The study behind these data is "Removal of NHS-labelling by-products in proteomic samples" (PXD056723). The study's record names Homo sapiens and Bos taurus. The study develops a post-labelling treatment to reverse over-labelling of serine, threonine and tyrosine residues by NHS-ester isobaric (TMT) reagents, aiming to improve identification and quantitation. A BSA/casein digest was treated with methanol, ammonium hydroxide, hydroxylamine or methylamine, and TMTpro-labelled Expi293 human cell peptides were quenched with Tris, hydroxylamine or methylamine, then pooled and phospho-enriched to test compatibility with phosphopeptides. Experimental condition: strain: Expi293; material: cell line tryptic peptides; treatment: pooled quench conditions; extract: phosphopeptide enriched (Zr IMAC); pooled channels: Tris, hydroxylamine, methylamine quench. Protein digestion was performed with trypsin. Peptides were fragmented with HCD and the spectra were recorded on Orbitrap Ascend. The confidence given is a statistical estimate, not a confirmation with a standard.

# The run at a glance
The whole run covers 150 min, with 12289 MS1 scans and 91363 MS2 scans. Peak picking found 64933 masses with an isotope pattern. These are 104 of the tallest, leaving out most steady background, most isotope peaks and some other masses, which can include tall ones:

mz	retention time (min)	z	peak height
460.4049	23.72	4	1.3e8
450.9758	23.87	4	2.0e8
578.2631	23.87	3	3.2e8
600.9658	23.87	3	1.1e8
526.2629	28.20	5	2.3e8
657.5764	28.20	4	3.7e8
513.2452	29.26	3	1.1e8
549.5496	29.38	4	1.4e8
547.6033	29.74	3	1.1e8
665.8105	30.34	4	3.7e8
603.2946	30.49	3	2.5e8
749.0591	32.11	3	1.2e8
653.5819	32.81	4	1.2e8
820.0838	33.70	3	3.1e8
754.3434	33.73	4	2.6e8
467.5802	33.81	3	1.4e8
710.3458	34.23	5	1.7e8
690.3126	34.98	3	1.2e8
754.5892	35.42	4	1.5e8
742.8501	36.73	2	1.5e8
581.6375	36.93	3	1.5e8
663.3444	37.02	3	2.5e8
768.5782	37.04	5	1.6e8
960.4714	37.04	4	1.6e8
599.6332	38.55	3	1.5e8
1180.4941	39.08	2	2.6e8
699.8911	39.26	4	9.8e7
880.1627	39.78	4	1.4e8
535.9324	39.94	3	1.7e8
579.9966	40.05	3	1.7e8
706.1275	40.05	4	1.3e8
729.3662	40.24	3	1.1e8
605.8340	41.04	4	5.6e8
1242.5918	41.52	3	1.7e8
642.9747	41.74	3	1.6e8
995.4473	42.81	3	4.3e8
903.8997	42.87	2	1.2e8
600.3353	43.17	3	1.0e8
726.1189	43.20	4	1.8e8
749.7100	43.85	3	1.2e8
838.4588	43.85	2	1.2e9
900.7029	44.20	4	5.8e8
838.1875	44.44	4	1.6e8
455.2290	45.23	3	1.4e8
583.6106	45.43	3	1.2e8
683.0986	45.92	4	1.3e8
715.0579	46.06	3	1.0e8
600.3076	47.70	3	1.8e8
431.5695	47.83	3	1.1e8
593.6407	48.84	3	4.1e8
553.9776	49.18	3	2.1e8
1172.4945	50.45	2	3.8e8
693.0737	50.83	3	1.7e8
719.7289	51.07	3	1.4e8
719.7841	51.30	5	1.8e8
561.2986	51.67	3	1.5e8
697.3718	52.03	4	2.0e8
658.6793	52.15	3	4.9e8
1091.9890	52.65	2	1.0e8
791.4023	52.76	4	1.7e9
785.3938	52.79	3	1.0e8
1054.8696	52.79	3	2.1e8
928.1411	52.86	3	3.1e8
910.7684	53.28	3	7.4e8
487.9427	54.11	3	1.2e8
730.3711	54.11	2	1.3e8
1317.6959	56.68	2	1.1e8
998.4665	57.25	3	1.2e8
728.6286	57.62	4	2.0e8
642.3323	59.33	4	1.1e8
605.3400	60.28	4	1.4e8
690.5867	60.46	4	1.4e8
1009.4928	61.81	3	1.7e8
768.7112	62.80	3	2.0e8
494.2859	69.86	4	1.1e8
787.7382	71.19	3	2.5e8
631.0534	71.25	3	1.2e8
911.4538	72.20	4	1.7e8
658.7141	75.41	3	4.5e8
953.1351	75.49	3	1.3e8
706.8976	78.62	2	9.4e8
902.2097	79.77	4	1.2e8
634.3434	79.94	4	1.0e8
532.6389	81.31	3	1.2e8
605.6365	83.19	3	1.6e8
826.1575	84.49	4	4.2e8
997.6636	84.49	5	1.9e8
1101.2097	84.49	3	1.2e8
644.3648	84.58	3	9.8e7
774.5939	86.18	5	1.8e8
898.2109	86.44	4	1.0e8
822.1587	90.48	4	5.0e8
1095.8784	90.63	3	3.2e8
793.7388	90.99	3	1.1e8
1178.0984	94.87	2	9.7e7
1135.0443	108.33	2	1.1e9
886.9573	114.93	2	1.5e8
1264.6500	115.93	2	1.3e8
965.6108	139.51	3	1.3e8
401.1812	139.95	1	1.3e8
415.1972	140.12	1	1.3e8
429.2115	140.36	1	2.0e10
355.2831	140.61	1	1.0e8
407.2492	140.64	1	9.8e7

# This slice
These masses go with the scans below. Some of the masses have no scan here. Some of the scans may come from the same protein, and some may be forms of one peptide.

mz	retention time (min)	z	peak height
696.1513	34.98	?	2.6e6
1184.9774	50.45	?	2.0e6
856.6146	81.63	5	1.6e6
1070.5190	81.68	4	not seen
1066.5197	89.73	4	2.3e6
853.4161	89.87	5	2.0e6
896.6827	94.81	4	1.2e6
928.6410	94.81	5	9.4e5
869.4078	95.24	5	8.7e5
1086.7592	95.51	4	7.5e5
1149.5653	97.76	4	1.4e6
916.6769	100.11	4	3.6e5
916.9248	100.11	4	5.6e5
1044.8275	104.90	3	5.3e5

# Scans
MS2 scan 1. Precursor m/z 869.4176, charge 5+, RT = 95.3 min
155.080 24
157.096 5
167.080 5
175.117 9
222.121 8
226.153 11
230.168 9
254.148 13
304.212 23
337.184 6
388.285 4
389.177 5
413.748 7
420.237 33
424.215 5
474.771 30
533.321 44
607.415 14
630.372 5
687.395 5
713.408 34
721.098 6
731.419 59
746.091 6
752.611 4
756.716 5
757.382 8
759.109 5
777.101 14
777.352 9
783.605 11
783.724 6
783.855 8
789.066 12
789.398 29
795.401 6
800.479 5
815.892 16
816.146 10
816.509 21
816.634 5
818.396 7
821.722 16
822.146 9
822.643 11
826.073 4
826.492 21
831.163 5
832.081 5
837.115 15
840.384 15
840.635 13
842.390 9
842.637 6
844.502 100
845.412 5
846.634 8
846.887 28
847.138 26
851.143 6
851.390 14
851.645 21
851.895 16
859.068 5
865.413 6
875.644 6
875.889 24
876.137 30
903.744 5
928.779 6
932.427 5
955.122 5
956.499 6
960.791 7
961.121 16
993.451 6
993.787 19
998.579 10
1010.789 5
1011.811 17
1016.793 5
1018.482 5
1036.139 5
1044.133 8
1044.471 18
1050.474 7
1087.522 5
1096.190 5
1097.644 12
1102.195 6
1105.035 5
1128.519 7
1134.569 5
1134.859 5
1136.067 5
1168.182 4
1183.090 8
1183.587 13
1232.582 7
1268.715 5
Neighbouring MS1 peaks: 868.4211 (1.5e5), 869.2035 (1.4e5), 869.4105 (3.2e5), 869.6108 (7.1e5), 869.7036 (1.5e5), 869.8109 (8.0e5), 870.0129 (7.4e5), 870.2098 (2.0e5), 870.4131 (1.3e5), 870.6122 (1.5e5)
Peak assignments:
b5	844.502
b4	731.419
b2	533.321
b4-H2O	713.408
b1	420.237
y5++	474.771
y2++	304.212
b5-H2O	826.492
a5	816.509
y23+++ isotope	993.787
y18+++	821.722
y2	607.415
y18-H3PO4++ isotope	1183.587
internal PGV	254.148
b8	1097.644
b7	998.579
y1	175.117
y18-H3PO4++	1183.090
y23+++	993.451
b3	630.372
y17-H3PO4++	1134.569
Best hit: (+304.21)-DLPTIPGVTS(+79.97)PSSDEPPMEASQSHLRNS(+79.97)PEDK(+304.21)R [0.30]; (+304.21)-DLPTIPGVTS(+79.97)PSSDEPPMEASQS(+79.97)HLRNSPEDK(+304.21)R [0.10]; (+304.21)-DLPTIPGVTS(+79.97)PSSDEPPMEAS(+79.97)QSHLRNSPEDK(+304.21)R [0.10]; (+304.21)-DLPTIPGVTSPSS(+79.97)DEPPMEASQSHLRNS(+79.97)PEDK(+304.21)R [0.05]; another sequence or form [0.45]

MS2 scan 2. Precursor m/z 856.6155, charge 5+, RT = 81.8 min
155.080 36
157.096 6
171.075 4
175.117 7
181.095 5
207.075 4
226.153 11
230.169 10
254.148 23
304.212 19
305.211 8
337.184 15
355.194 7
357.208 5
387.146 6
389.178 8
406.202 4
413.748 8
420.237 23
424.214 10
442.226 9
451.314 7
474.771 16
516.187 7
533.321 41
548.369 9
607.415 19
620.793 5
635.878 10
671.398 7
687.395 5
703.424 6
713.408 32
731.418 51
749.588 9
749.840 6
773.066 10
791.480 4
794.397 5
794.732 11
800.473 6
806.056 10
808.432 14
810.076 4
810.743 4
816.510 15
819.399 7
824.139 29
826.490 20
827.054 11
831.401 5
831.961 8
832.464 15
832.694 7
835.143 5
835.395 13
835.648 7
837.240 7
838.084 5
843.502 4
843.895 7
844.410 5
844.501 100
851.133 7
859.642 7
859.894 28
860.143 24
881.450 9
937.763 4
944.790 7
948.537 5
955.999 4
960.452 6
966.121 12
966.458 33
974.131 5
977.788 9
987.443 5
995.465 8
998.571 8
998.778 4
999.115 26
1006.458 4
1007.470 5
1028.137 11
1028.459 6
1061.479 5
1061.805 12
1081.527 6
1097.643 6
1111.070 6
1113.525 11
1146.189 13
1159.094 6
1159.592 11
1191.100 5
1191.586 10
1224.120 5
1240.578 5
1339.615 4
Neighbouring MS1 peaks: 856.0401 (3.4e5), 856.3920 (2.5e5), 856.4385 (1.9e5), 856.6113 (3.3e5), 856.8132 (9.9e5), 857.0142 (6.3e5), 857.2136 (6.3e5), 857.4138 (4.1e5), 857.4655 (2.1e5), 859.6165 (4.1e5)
Peak assignments:
b5	844.501
b4	731.418
b2	533.321
b4-H2O	713.408
b1	420.237
internal PGV	254.148
b5-H2O	826.490
y2	607.415
y2++	304.212
y5++	474.771
a5	816.510
y25+++ isotope	1061.805
y18+++	827.054
internal PGVTS	442.226
b7	998.571
cleaved tag	305.211
internal PGVT	355.194
internal PSSDE	516.187
y1	175.117
b8	1097.643
internal PSSD	387.146
a4	703.424
y25+++	1061.479
y5	948.537
y18-H3PO4++	1191.100
y14-H3PO4++	955.999
y23+++	998.778
Best hit: (+304.21)-DLPTIPGVTSPSSDEPPM(+15.99)EASQSHLRNS(+79.97)PEDK(+304.21)R [0.55]; (+304.21)-DLPTIPGVTSPSSDEPPM(+15.99)EASQS(+79.97)HLRNSPEDK(+304.21)R [0.15]; (+304.21)-DLPTIPGVTSPSSDEPPM(+15.99)EAS(+79.97)QSHLRNSPEDK(+304.21)R [0.10]; (+304.21)-DLPTIPGVTS(+79.97)PSSDEPPM(+15.99)EASQSHLRNSPEDK(+304.21)R [0.05]; another sequence or form [0.15]

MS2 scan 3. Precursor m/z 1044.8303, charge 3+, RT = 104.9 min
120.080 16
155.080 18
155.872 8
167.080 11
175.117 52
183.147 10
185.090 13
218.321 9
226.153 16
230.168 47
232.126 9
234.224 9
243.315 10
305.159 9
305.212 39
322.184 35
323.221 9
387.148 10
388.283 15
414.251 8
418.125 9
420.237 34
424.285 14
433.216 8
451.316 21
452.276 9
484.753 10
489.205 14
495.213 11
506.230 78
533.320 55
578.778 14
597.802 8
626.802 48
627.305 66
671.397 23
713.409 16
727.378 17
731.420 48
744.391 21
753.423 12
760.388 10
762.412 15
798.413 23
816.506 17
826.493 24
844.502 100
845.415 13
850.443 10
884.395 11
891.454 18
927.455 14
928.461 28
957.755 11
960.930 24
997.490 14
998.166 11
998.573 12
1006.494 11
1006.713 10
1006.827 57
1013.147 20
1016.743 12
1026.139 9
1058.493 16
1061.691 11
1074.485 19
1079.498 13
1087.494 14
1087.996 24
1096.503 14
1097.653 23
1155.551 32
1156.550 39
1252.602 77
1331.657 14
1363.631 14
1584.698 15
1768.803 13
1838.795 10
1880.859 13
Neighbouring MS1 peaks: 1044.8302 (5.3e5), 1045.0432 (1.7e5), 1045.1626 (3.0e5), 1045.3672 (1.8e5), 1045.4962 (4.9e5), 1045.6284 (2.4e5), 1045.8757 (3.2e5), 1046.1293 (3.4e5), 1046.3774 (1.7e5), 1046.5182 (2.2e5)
Peak assignments:
b5	844.502
y11	1252.602
y11++ isotope	627.305
b2	533.320
y1	175.117
b4	731.420
y11++	626.802
cleaved tag	305.212
y10 isotope	1156.550
b1	420.237
y10	1155.551
b5-H2O	826.493
y7	798.413
a5	816.506
y6	727.378
b4-H2O	713.409
y9	1058.493
y12-H2O	1363.631
y8	927.455
b15	1880.859
b7	998.573
y16++	884.395
internal PSSD	387.148
Best hit: (+304.21)-DLPTIPGVTS(+79.97)PSSDEPPMEASQSHLR [0.85]; (+304.21)-DLPTIPGVT(+79.97)SPSSDEPPMEASQSHLR [0.10]

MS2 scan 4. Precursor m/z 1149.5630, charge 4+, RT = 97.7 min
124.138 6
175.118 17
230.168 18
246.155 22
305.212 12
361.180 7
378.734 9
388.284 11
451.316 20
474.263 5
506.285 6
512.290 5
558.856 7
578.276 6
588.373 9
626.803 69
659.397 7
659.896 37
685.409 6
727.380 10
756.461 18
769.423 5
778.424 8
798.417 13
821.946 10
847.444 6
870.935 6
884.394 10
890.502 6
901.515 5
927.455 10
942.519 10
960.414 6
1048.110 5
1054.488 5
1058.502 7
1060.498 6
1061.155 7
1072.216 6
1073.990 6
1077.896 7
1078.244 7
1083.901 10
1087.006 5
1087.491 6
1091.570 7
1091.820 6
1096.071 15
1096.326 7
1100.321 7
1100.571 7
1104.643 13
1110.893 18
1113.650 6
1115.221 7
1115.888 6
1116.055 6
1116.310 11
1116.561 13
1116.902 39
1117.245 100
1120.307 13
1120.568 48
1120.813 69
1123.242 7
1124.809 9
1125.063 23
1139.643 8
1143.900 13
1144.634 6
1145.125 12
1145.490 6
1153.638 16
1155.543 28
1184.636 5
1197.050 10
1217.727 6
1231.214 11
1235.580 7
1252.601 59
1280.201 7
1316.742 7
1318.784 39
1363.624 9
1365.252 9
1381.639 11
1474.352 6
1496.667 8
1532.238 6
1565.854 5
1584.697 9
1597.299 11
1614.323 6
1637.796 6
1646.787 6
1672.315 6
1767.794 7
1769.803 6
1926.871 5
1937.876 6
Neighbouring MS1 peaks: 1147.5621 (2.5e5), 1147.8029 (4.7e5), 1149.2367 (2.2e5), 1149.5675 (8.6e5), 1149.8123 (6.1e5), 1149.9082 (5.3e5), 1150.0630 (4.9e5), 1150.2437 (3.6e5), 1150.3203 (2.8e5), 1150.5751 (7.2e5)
Peak assignments:
y11++	626.803
y11	1252.601
b7-H3PO4	1318.784
b7-H3PO4++	659.896
y10	1155.543
parent-H3PO4++++ isotope	1125.063
y1	175.118
b15++	1153.638
b15-H3PO4++	1104.643
y7	798.417
b15-NH3++	1145.125
cleaved tag	305.212
y12	1381.639
b18-H3PO4++	1231.214
y16++	884.394
y6	727.380
y8	927.455
parent-H3PO4++++	1124.809
y12-H2O	1363.624
y13	1496.667
b18++	1280.201
y9	1058.502
y16	1767.794
y11-NH3	1235.580
b2	506.285
b15-H2O++	1144.634
y10++	578.276
b14-H3PO4++	1048.110
b15+++	769.423
y4	512.290
Best hit: (+304.21)-NSPVTK(+304.21)T(+79.97)PPRDLPTIPGVTS(+79.97)PSSDEPPMEASQSHLR picked at isotope +1 [0.60]; (+304.21)-NSPVT(+79.97)K(+304.21)TPPRDLPTIPGVTS(+79.97)PSSDEPPMEASQSHLR picked at isotope +1 [0.05]; (+304.21)-NSPVTK(+304.21)T(+79.97)PPRDLPTIPGVT(+79.97)SPSSDEPPMEASQSHLR picked at isotope +1 [0.05]; (+304.21)-NSPVTK(+304.21)TPPRDLPT(+79.97)IPGVTS(+79.97)PSSDEPPMEASQSHLR picked at isotope +1 [0.05]; another sequence or form [0.25]

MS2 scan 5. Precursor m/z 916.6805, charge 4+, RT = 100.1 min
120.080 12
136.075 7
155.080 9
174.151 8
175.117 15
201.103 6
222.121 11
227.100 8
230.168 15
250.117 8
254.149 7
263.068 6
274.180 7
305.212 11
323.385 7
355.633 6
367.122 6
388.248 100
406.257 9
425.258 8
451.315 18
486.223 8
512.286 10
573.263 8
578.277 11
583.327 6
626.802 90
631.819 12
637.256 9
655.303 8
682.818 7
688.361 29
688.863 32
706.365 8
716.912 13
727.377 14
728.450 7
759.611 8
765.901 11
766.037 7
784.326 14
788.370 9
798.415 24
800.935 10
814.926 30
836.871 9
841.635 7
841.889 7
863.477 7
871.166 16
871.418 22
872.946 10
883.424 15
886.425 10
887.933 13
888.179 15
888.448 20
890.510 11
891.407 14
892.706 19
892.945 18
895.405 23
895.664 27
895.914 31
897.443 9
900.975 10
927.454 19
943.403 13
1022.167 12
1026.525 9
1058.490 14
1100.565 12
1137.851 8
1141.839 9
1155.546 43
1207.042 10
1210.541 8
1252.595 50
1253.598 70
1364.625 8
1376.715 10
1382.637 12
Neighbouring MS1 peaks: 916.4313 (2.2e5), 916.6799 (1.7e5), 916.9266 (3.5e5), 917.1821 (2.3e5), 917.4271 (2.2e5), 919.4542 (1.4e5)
Peak assignments:
y11++	626.802
y11 isotope	1253.598
y11	1252.595
y10	1155.546
b9++ isotope	688.863
b12++	814.926
b9++	688.361
y7	798.415
y8	927.454
y1	175.117
y9	1058.490
y6	727.377
b8++	631.819
y10++	578.277
cleaved tag	305.212
y4	512.286
b1	486.223
y3	425.258
internal PGV	254.149
Best hit: (+304.21)-T(+79.97)PPRDLPTIPGVTS(+79.97)PSSDEPPMEASQSHLR [0.45]; (+304.21)-T(+79.97)PPRDLPTIPGVTSPSS(+79.97)DEPPMEASQSHLR [0.15]; (+304.21)-T(+79.97)PPRDLPTIPGVTSPS(+79.97)SDEPPMEASQSHLR [0.15]; (+304.21)-T(+79.97)PPRDLPTIPGVT(+79.97)SPSSDEPPMEASQSHLR [0.05]; another sequence or form [0.20]

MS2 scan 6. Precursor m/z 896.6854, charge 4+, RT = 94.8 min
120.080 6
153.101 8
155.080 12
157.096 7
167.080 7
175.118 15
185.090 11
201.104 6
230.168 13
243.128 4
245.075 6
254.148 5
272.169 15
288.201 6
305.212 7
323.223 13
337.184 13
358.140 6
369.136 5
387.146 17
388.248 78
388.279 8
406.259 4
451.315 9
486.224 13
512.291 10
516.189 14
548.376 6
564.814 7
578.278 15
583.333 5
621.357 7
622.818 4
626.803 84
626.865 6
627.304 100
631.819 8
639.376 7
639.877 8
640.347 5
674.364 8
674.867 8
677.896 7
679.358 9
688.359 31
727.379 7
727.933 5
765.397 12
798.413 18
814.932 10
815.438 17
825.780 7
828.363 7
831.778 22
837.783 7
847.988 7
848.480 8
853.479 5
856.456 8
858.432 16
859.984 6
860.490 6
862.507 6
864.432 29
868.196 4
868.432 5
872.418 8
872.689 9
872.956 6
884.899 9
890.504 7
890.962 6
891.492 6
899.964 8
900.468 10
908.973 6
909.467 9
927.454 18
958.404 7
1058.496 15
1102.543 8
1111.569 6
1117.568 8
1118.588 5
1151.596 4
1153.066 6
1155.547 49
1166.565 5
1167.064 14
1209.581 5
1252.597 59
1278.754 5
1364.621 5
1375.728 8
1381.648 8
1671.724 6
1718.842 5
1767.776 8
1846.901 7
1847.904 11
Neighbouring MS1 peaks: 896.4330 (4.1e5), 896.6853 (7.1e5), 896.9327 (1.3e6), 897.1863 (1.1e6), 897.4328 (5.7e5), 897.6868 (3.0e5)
Against scan 3, the neutral mass is about 451.24 Da heavier. Shared peaks include scan 3's y1, y6, y7, y8, y9, y10, y11 and y11++.
Peak assignments:
y11++ isotope	627.304
y11++	626.803
y11	1252.597
y10	1155.547
b9++	688.359
y8	927.454
y7	798.413
internal PSSD	387.146
b12++ isotope	815.438
y1	175.118
y10++	578.278
y9	1058.496
b19++ isotope	1167.064
internal PSSDE	516.189
b1	486.224
b11++	765.397
internal PG	155.080
internal SP	185.090
b14-NH3++	900.468
y4	512.291
b12++	814.932
b14++ isotope	909.467
b9-H2O++	679.358
b13-H2O++	856.456
b8++	631.819
b19-H3PO4++	1117.568
b14-H2O++	899.964
b9-H3PO4++ isotope	639.877
y16	1767.776
y12	1381.648
b9	1375.728
y6	727.379
cleaved tag	305.212
internal SP-H2O	167.080
b9-H3PO4++	639.376
internal GV	157.096
b14++	908.973
b14-H3PO4++ isotope	860.490
y2	288.201
internal PME	358.140
internal DE	245.075
b14-H3PO4++	859.984
b19++	1166.565
b5-H3PO4	853.479
y12-NH3	1364.621
internal PGV	254.148
y5	640.347
b8-H2O++	622.818
y6+++	243.128
Best hit: (+304.21)-T(+79.97)PPRDLPTIPGVTSPSSDEPPMEASQSHLR [0.99]

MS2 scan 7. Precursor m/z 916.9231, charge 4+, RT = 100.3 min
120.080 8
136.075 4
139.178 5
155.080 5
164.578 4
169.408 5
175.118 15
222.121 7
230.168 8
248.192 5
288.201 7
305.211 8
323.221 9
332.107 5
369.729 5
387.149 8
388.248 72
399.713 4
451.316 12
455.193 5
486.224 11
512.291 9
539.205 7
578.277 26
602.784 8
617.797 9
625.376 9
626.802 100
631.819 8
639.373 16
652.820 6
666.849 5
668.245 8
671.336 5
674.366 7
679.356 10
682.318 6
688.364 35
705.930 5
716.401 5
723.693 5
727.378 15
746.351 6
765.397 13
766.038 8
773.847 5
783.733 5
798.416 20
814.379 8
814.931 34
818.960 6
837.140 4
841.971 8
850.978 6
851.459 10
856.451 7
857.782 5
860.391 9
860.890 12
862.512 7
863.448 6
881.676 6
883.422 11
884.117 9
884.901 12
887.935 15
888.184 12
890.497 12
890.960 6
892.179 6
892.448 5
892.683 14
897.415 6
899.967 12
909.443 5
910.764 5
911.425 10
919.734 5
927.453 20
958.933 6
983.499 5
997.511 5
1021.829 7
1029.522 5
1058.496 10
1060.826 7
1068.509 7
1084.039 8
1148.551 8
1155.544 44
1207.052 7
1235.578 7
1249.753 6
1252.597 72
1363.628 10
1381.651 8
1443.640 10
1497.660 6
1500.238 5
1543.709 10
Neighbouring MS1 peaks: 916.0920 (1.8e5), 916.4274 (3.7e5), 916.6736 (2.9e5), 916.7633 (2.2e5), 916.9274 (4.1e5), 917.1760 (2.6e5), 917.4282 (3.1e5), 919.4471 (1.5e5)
Peak assignments:
y11++	626.802
y11	1252.597
y10	1155.544
b9++	688.364
b12++	814.931
y10++	578.277
y8	927.453
y7	798.416
b9-H3PO4++	639.373
y1	175.118
y6	727.378
b11++	765.397
b14-H3PO4++	899.967
b1	486.224
b9-H2O++	679.356
y12-H2O	1363.628
y9	1058.496
y11-H2O++	617.797
y4	512.291
internal PSSD	387.149
y12	1381.651
cleaved tag	305.211
b8++	631.819
y2	288.201
b13-H2O++	856.451
y11-NH3	1235.578
y12-H2O++	682.318
parent-H3PO4++++	892.179
internal SDE	332.107
y8-H2O	909.443
b4-H3PO4++	369.729
internal EPPM	455.193
internal PG	155.080
y7++	399.713
Best hit: (+304.21)-T(+79.97)PPRDLPTIPGVTS(+79.97)PSSDEPPMEASQSHLR picked at isotope +1 [0.65]; (+304.21)-T(+79.97)PPRDLPTIPGVT(+79.97)SPSSDEPPMEASQSHLR picked at isotope +1 [0.30]

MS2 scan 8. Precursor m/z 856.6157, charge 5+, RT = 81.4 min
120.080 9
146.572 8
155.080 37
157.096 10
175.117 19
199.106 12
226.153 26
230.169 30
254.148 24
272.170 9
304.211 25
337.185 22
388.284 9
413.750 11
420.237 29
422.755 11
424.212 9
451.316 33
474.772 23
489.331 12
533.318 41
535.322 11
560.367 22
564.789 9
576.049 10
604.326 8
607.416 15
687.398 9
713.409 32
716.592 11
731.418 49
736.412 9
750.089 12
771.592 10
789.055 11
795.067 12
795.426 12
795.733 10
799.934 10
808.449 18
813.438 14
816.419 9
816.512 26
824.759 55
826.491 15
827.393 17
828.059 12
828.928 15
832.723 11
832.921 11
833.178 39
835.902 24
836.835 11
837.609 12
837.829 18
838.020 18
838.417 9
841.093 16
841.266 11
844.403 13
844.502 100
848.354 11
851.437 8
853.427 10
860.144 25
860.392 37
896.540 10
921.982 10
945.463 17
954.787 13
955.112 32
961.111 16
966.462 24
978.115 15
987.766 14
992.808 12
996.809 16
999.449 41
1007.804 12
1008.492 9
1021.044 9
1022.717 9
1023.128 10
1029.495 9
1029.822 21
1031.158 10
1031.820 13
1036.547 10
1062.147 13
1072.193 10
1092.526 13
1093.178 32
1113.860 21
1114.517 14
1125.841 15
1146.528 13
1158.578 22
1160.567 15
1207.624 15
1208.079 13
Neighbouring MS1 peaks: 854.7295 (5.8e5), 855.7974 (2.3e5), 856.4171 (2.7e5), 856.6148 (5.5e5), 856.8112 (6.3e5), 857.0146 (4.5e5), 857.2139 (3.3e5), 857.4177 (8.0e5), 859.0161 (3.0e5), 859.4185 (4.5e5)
Peak assignments:
b5	844.502
b4	731.418
b2	533.318
b4-H2O	713.409
b1	420.237
a5	816.512
y2++	304.211
internal PGV	254.148
y5++	474.772
y1	175.117
y2	607.416
b5-H2O	826.491
y11-NH3++	813.438
Best hit: (+304.21)-DLPTIPGVTS(+79.97)PSSDEPPM(+15.99)EASQSHLRNSPEDK(+304.21)R [0.20]; (+304.21)-DLPTIPGVTSPSSDEPPM(+15.99)EASQSHLRNS(+79.97)PEDK(+304.21)R [0.15]; (+304.21)-DLPTIPGVTSPSSDEPPM(+15.99)EASQS(+79.97)HLRNSPEDK(+304.21)R [0.05]; another sequence or form [0.60]

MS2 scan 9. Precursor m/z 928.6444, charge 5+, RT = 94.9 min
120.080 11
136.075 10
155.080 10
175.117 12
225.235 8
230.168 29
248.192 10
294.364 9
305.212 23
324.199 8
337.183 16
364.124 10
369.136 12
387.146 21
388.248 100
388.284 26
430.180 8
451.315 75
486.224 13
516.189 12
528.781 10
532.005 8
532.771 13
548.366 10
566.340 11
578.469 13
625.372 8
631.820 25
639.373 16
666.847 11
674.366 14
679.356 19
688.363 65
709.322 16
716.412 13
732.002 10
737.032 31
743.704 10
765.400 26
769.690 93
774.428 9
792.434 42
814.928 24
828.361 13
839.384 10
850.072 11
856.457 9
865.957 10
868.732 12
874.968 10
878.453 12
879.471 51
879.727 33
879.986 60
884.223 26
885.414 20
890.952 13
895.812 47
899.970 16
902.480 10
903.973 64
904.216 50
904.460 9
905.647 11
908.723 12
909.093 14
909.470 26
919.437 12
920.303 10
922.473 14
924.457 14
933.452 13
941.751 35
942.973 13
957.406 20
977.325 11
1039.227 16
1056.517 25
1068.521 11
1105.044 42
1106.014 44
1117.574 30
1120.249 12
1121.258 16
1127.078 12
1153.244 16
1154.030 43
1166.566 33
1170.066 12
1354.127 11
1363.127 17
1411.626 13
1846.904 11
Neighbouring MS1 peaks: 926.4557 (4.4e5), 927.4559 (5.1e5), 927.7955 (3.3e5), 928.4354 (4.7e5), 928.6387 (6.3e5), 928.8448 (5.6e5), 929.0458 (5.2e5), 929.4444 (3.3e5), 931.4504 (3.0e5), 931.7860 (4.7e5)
Peak assignments:
y17+++	769.690
y1	451.315
b9++	688.363
y17++	1154.030
y17-H3PO4++	1105.044
y4	792.434
b19++	1166.566
b19-H3PO4++	1117.574
b11++	765.400
b8++	631.820
y16-H3PO4++	1056.517
b12++	814.928
cleaved tag	305.212
internal PSSD	387.146
b9-H2O++	679.356
b14-H2O++	899.970
b9-H3PO4++	639.373
b1	486.224
y22++	1411.626
b11-H3PO4++	716.412
b6++	532.771
internal PSSDE	516.189
y2	566.340
y11-NH3++	839.384
y4-H2O	774.428
b13-H2O++	856.457
Best hit: (+304.21)-T(+79.97)PPRDLPTIPGVTSPSSDEPPMEASQSHLRNS(+79.97)PEDK(+304.21) picked at isotope +1 [0.60]; (+304.21)-T(+79.97)PPRDLPTIPGVTSPSSDEPPMEASQS(+79.97)HLRNSPEDK(+304.21) picked at isotope +1 [0.15]; (+304.21)-T(+79.97)PPRDLPTIPGVTSPSSDEPPMEAS(+79.97)QSHLRNSPEDK(+304.21) picked at isotope +1 [0.10]

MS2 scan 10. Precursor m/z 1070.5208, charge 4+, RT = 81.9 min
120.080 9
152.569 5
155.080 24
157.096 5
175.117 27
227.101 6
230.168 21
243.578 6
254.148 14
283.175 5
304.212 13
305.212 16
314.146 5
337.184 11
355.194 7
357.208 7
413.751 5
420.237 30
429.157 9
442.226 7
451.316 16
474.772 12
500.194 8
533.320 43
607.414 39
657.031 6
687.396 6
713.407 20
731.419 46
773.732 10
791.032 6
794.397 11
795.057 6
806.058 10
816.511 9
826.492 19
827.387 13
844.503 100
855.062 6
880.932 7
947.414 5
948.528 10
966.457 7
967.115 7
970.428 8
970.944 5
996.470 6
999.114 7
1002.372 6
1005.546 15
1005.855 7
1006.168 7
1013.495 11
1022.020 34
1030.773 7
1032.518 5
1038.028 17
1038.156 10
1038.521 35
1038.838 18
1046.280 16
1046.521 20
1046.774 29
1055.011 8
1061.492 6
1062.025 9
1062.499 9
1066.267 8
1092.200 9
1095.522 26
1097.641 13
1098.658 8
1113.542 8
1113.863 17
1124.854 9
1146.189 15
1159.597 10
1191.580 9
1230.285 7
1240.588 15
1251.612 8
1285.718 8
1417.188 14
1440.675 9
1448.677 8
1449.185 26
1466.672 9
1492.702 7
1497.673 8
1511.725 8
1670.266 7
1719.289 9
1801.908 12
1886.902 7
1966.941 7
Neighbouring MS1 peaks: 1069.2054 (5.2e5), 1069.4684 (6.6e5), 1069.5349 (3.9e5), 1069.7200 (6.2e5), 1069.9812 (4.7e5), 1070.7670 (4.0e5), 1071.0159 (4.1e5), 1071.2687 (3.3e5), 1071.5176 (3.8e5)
Peak assignments:
b5	844.503
b4	731.419
b2	533.320
y2	607.414
b1	420.237
y1	175.117
y23-H3PO4++ isotope	1449.185
b4-H2O	713.407
b5-H2O	826.492
cleaved tag	305.212
internal PGV	254.148
b8	1097.641
y2++	304.212
y5++	474.772
y5	948.528
a5	816.511
internal SDEP	429.157
y23-H3PO4++	1448.677
b10	1285.718
y23++	1497.673
parent-NH3++++	1066.267
internal PGVTS	442.226
internal PGVT	355.194
y14-NH3++	996.470
Best hit: (+304.21)-DLPTIPGVTSPSSDEPPM(+15.99)EASQSHLRNS(+79.97)PEDK(+304.21)R [0.40]; (+304.21)-DLPTIPGVTSPS(+79.97)SDEPPM(+15.99)EASQSHLRNSPEDK(+304.21)R [0.10]; (+304.21)-DLPTIPGVTSPSS(+79.97)DEPPM(+15.99)EASQSHLRNSPEDK(+304.21)R [0.10]; (+304.21)-DLPTIPGVTSPSSDEPPM(+15.99)EASQS(+79.97)HLRNSPEDK(+304.21)R [0.10]; another sequence or form [0.30]

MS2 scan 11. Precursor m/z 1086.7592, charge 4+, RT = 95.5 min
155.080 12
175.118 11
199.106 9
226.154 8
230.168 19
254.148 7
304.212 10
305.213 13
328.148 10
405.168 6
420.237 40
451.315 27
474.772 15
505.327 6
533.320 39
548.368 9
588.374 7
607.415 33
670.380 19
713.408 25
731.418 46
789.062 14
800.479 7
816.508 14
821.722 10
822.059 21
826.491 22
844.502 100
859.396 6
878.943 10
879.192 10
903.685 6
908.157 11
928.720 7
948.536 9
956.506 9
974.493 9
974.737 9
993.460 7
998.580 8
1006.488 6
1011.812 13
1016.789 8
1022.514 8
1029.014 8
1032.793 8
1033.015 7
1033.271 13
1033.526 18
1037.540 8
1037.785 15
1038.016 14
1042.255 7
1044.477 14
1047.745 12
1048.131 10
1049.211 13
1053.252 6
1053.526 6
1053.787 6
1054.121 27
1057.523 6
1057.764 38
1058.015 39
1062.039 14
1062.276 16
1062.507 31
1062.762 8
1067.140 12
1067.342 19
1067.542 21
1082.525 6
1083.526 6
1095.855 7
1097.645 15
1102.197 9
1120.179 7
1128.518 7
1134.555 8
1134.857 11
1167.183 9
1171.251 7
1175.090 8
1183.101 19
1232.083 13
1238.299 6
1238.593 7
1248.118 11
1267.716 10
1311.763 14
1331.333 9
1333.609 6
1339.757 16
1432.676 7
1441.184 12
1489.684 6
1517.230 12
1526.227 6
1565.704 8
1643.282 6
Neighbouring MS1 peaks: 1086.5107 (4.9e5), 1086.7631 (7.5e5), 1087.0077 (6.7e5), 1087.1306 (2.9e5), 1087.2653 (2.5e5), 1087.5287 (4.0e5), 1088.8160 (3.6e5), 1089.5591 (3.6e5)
Peak assignments:
b5	844.502
b4	731.418
b1	420.237
b2	533.320
y2	607.415
b4-H2O	713.408
b5-H2O	826.491
y18+++ isotope	822.059
y18-H3PO4++	1183.101
y5++	474.772
b8	1097.645
a5	816.508
cleaved tag	305.213
y18++	1232.083
y1	175.118
y18+++	821.722
y2++	304.212
b10-H3PO4	1267.716
y5	948.536
y28+++	1167.183
b7	998.580
y17-H3PO4++	1134.555
internal PGV	254.148
y23+++	993.460
a2	505.327
y23++	1489.684
Best hit: (+304.21)-DLPTIPGVTS(+79.97)PSSDEPPMEASQSHLRNS(+79.97)PEDK(+304.21)R picked at isotope +1 [0.35]; (+304.21)-DLPTIPGVTS(+79.97)PSSDEPPMEAS(+79.97)QSHLRNSPEDK(+304.21)R picked at isotope +1 [0.15]; (+304.21)-DLPTIPGVTS(+79.97)PSSDEPPMEASQS(+79.97)HLRNSPEDK(+304.21)R picked at isotope +1 [0.15]; (+304.21)-DLPTIPGVTSPSS(+79.97)DEPPMEASQSHLRNS(+79.97)PEDK(+304.21)R picked at isotope +1 [0.05]; another sequence or form [0.30]

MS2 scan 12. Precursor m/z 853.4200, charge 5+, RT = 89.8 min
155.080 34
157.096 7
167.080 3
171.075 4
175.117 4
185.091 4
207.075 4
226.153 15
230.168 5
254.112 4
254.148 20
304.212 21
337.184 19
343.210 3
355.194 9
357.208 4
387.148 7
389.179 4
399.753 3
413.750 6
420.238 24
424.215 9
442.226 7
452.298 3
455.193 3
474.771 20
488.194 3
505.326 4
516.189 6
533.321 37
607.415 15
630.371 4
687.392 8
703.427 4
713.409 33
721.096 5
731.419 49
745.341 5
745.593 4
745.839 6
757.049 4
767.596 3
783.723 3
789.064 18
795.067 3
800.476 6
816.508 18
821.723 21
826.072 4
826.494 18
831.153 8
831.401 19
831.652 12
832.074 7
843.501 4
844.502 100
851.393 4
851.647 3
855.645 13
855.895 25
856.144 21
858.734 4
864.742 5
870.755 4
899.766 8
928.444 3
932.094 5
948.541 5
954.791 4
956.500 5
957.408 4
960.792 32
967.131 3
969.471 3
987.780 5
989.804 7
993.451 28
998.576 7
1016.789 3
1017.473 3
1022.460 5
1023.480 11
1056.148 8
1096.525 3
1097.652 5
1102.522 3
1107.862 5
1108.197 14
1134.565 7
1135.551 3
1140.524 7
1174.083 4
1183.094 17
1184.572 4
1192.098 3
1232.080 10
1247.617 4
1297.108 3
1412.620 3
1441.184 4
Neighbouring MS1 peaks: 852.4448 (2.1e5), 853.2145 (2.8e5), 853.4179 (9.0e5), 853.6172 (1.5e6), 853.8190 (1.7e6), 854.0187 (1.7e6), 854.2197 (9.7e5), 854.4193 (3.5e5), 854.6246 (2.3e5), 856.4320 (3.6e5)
Compared with scan 3, the neutral mass is about 1130.59 Da heavier. Recurring here: scan 3's b1, b2, b4, b5, b7 and y1.
Peak assignments:
b5	844.502
b4	731.419
b2	533.321
internal PG	155.080
b4-H2O	713.409
y23+++	993.451
b1	420.238
y18+++	821.723
y2++	304.212
internal PGV	254.148
y5++	474.771
b5-H2O	826.494
a5	816.508
y18-H3PO4++	1183.094
y2	607.415
y18++	1232.080
internal PGVT	355.194
y25+++	1056.148
b7	998.576
internal PSSD	387.148
internal PGVTS	442.226
y28+++	1140.524
internal GV	157.096
y17-H3PO4++	1134.565
internal PSSDE	516.189
y24+++	1022.460
y5	948.541
b8	1097.652
y21+++	932.094
y19+++	864.742
y1	175.117
internal SP	185.091
b3	630.371
a4	703.427
y19-H3PO4++	1247.617
a2	505.326
y13++	969.471
internal SP-H2O	167.080
internal EPPM	455.193
Best hit: (+304.21)-DLPTIPGVTSPSSDEPPMEASQSHLRNS(+79.97)PEDK(+304.21)R [0.75]; (+304.21)-DLPTIPGVTSPSSDEPPMEASQS(+79.97)HLRNSPEDK(+304.21)R [0.15]; (+304.21)-DLPTIPGVTSPSSDEPPMEAS(+79.97)QSHLRNSPEDK(+304.21)R [0.10]

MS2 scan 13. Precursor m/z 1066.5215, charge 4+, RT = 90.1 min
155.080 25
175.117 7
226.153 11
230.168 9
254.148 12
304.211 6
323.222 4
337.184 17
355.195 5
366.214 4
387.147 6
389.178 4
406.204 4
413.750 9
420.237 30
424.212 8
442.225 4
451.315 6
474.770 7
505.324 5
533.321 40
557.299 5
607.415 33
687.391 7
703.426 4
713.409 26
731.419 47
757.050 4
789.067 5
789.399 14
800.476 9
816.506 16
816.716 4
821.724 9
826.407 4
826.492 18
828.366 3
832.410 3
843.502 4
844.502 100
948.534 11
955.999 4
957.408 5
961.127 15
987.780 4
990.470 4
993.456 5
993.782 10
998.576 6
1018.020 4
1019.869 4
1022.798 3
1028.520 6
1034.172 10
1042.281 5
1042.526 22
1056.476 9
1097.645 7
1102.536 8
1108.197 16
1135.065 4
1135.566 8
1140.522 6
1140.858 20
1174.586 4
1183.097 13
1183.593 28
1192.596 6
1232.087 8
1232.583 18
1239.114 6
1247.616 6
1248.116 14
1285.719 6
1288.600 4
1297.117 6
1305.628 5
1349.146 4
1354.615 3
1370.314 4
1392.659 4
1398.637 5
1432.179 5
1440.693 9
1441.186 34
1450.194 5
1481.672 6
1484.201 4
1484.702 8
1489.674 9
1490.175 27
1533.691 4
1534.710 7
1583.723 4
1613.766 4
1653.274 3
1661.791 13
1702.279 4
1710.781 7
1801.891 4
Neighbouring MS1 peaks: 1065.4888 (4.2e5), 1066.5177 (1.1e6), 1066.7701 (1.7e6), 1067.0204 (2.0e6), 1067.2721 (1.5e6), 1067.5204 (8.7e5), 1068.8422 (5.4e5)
Against scan 3, the neutral mass is about 1130.59 Da heavier. Recurring here: that scan's b1, b2, b4, b5, b7 and y1.
Peak assignments:
b5	844.502
b4	731.419
b2	533.321
y2	607.415
b1	420.237
y18-H3PO4++ isotope	1183.593
y23++ isotope	1490.175
b4-H2O	713.409
internal PG	155.080
y28+++ isotope	1140.858
b5-H2O	826.492
y18++ isotope	1232.583
a5	816.506
y19-H3PO4++ isotope	1248.116
y18-H3PO4++	1183.097
internal PGV	254.148
y5	948.534
y23+++ isotope	993.782
y23-H3PO4++	1440.693
y18+++	821.724
y23++	1489.674
y18++	1232.087
y24-H3PO4++ isotope	1484.702
y5++	474.770
b8	1097.645
y1	175.117
y25-H3PO4++	1534.710
internal PSSD	387.147
b10	1285.719
b7	998.576
y19-H3PO4++	1247.616
y28+++	1140.522
y2++	304.211
internal PGVT	355.195
a2	505.324
y23+++	993.456
internal PGVTS	442.225
a4	703.426
y24-H3PO4++	1484.201
y25++	1583.723
y14-H3PO4++	955.999
Best hit: (+304.21)-DLPTIPGVTSPSSDEPPMEASQSHLRNS(+79.97)PEDK(+304.21)R [0.65]; (+304.21)-DLPTIPGVTSPSSDEPPMEASQS(+79.97)HLRNSPEDK(+304.21)R [0.15]; (+304.21)-DLPTIPGVTSPSSDEPPMEAS(+79.97)QSHLRNSPEDK(+304.21)R [0.15]

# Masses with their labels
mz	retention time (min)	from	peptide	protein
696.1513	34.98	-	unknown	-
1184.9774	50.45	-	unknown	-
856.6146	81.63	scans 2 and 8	(+304.21)-DLPTIPGVTSPSSDEPPM(+15.99)EASQSHLRNS(+79.97)PEDK(+304.21)R (site uncertain)	EIF4EBP1
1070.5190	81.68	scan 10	(+304.21)-DLPTIPGVTSPSSDEPPM(+15.99)EASQSHLRNS(+79.97)PEDK(+304.21)R (only a guess)	EIF4EBP1, if the peptide is right
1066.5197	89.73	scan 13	(+304.21)-DLPTIPGVTSPSSDEPPMEASQSHLRNS(+79.97)PEDK(+304.21)R (site uncertain)	EIF4EBP1
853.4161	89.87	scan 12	(+304.21)-DLPTIPGVTSPSSDEPPMEASQSHLRNS(+79.97)PEDK(+304.21)R (site uncertain)	EIF4EBP1
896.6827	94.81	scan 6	(+304.21)-T(+79.97)PPRDLPTIPGVTSPSSDEPPMEASQSHLR	EIF4EBP1
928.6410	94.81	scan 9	(+304.21)-T(+79.97)PPRDLPTIPGVTSPSSDEPPMEASQSHLRNS(+79.97)PEDK(+304.21) picked at isotope +1 (site uncertain)	EIF4EBP1
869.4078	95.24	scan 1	(+304.21)-DLPTIPGVTS(+79.97)PSSDEPPMEASQSHLRNS(+79.97)PEDK(+304.21)R (only a guess)	EIF4EBP1, if the peptide is right
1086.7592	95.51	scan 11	(+304.21)-DLPTIPGVTS(+79.97)PSSDEPPMEASQSHLRNS(+79.97)PEDK(+304.21)R picked at isotope +1 (only a guess)	EIF4EBP1, if the peptide is right
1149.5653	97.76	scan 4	(+304.21)-NSPVTK(+304.21)T(+79.97)PPRDLPTIPGVTS(+79.97)PSSDEPPMEASQSHLR picked at isotope +1 (uncertain)	EIF4EBP1, if the peptide is right
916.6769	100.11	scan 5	(+304.21)-T(+79.97)PPRDLPTIPGVTS(+79.97)PSSDEPPMEASQSHLR (site uncertain)	EIF4EBP1
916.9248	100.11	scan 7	(+304.21)-T(+79.97)PPRDLPTIPGVTS(+79.97)PSSDEPPMEASQSHLR picked at isotope +1 (site uncertain)	EIF4EBP1
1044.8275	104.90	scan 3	(+304.21)-DLPTIPGVTS(+79.97)PSSDEPPMEASQSHLR (site uncertain)	EIF4EBP1

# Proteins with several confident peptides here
- Scans 2, 3, 5, 6, 7, 9, 12 and 13: 4 peptides of Eukaryotic translation initiation factor 4E-binding protein 1 (EIF4EBP1, Q13541). These scans cover residues 70-106 of its 118 residues. Scans 1, 4, 8, 10 and 11 may belong here too.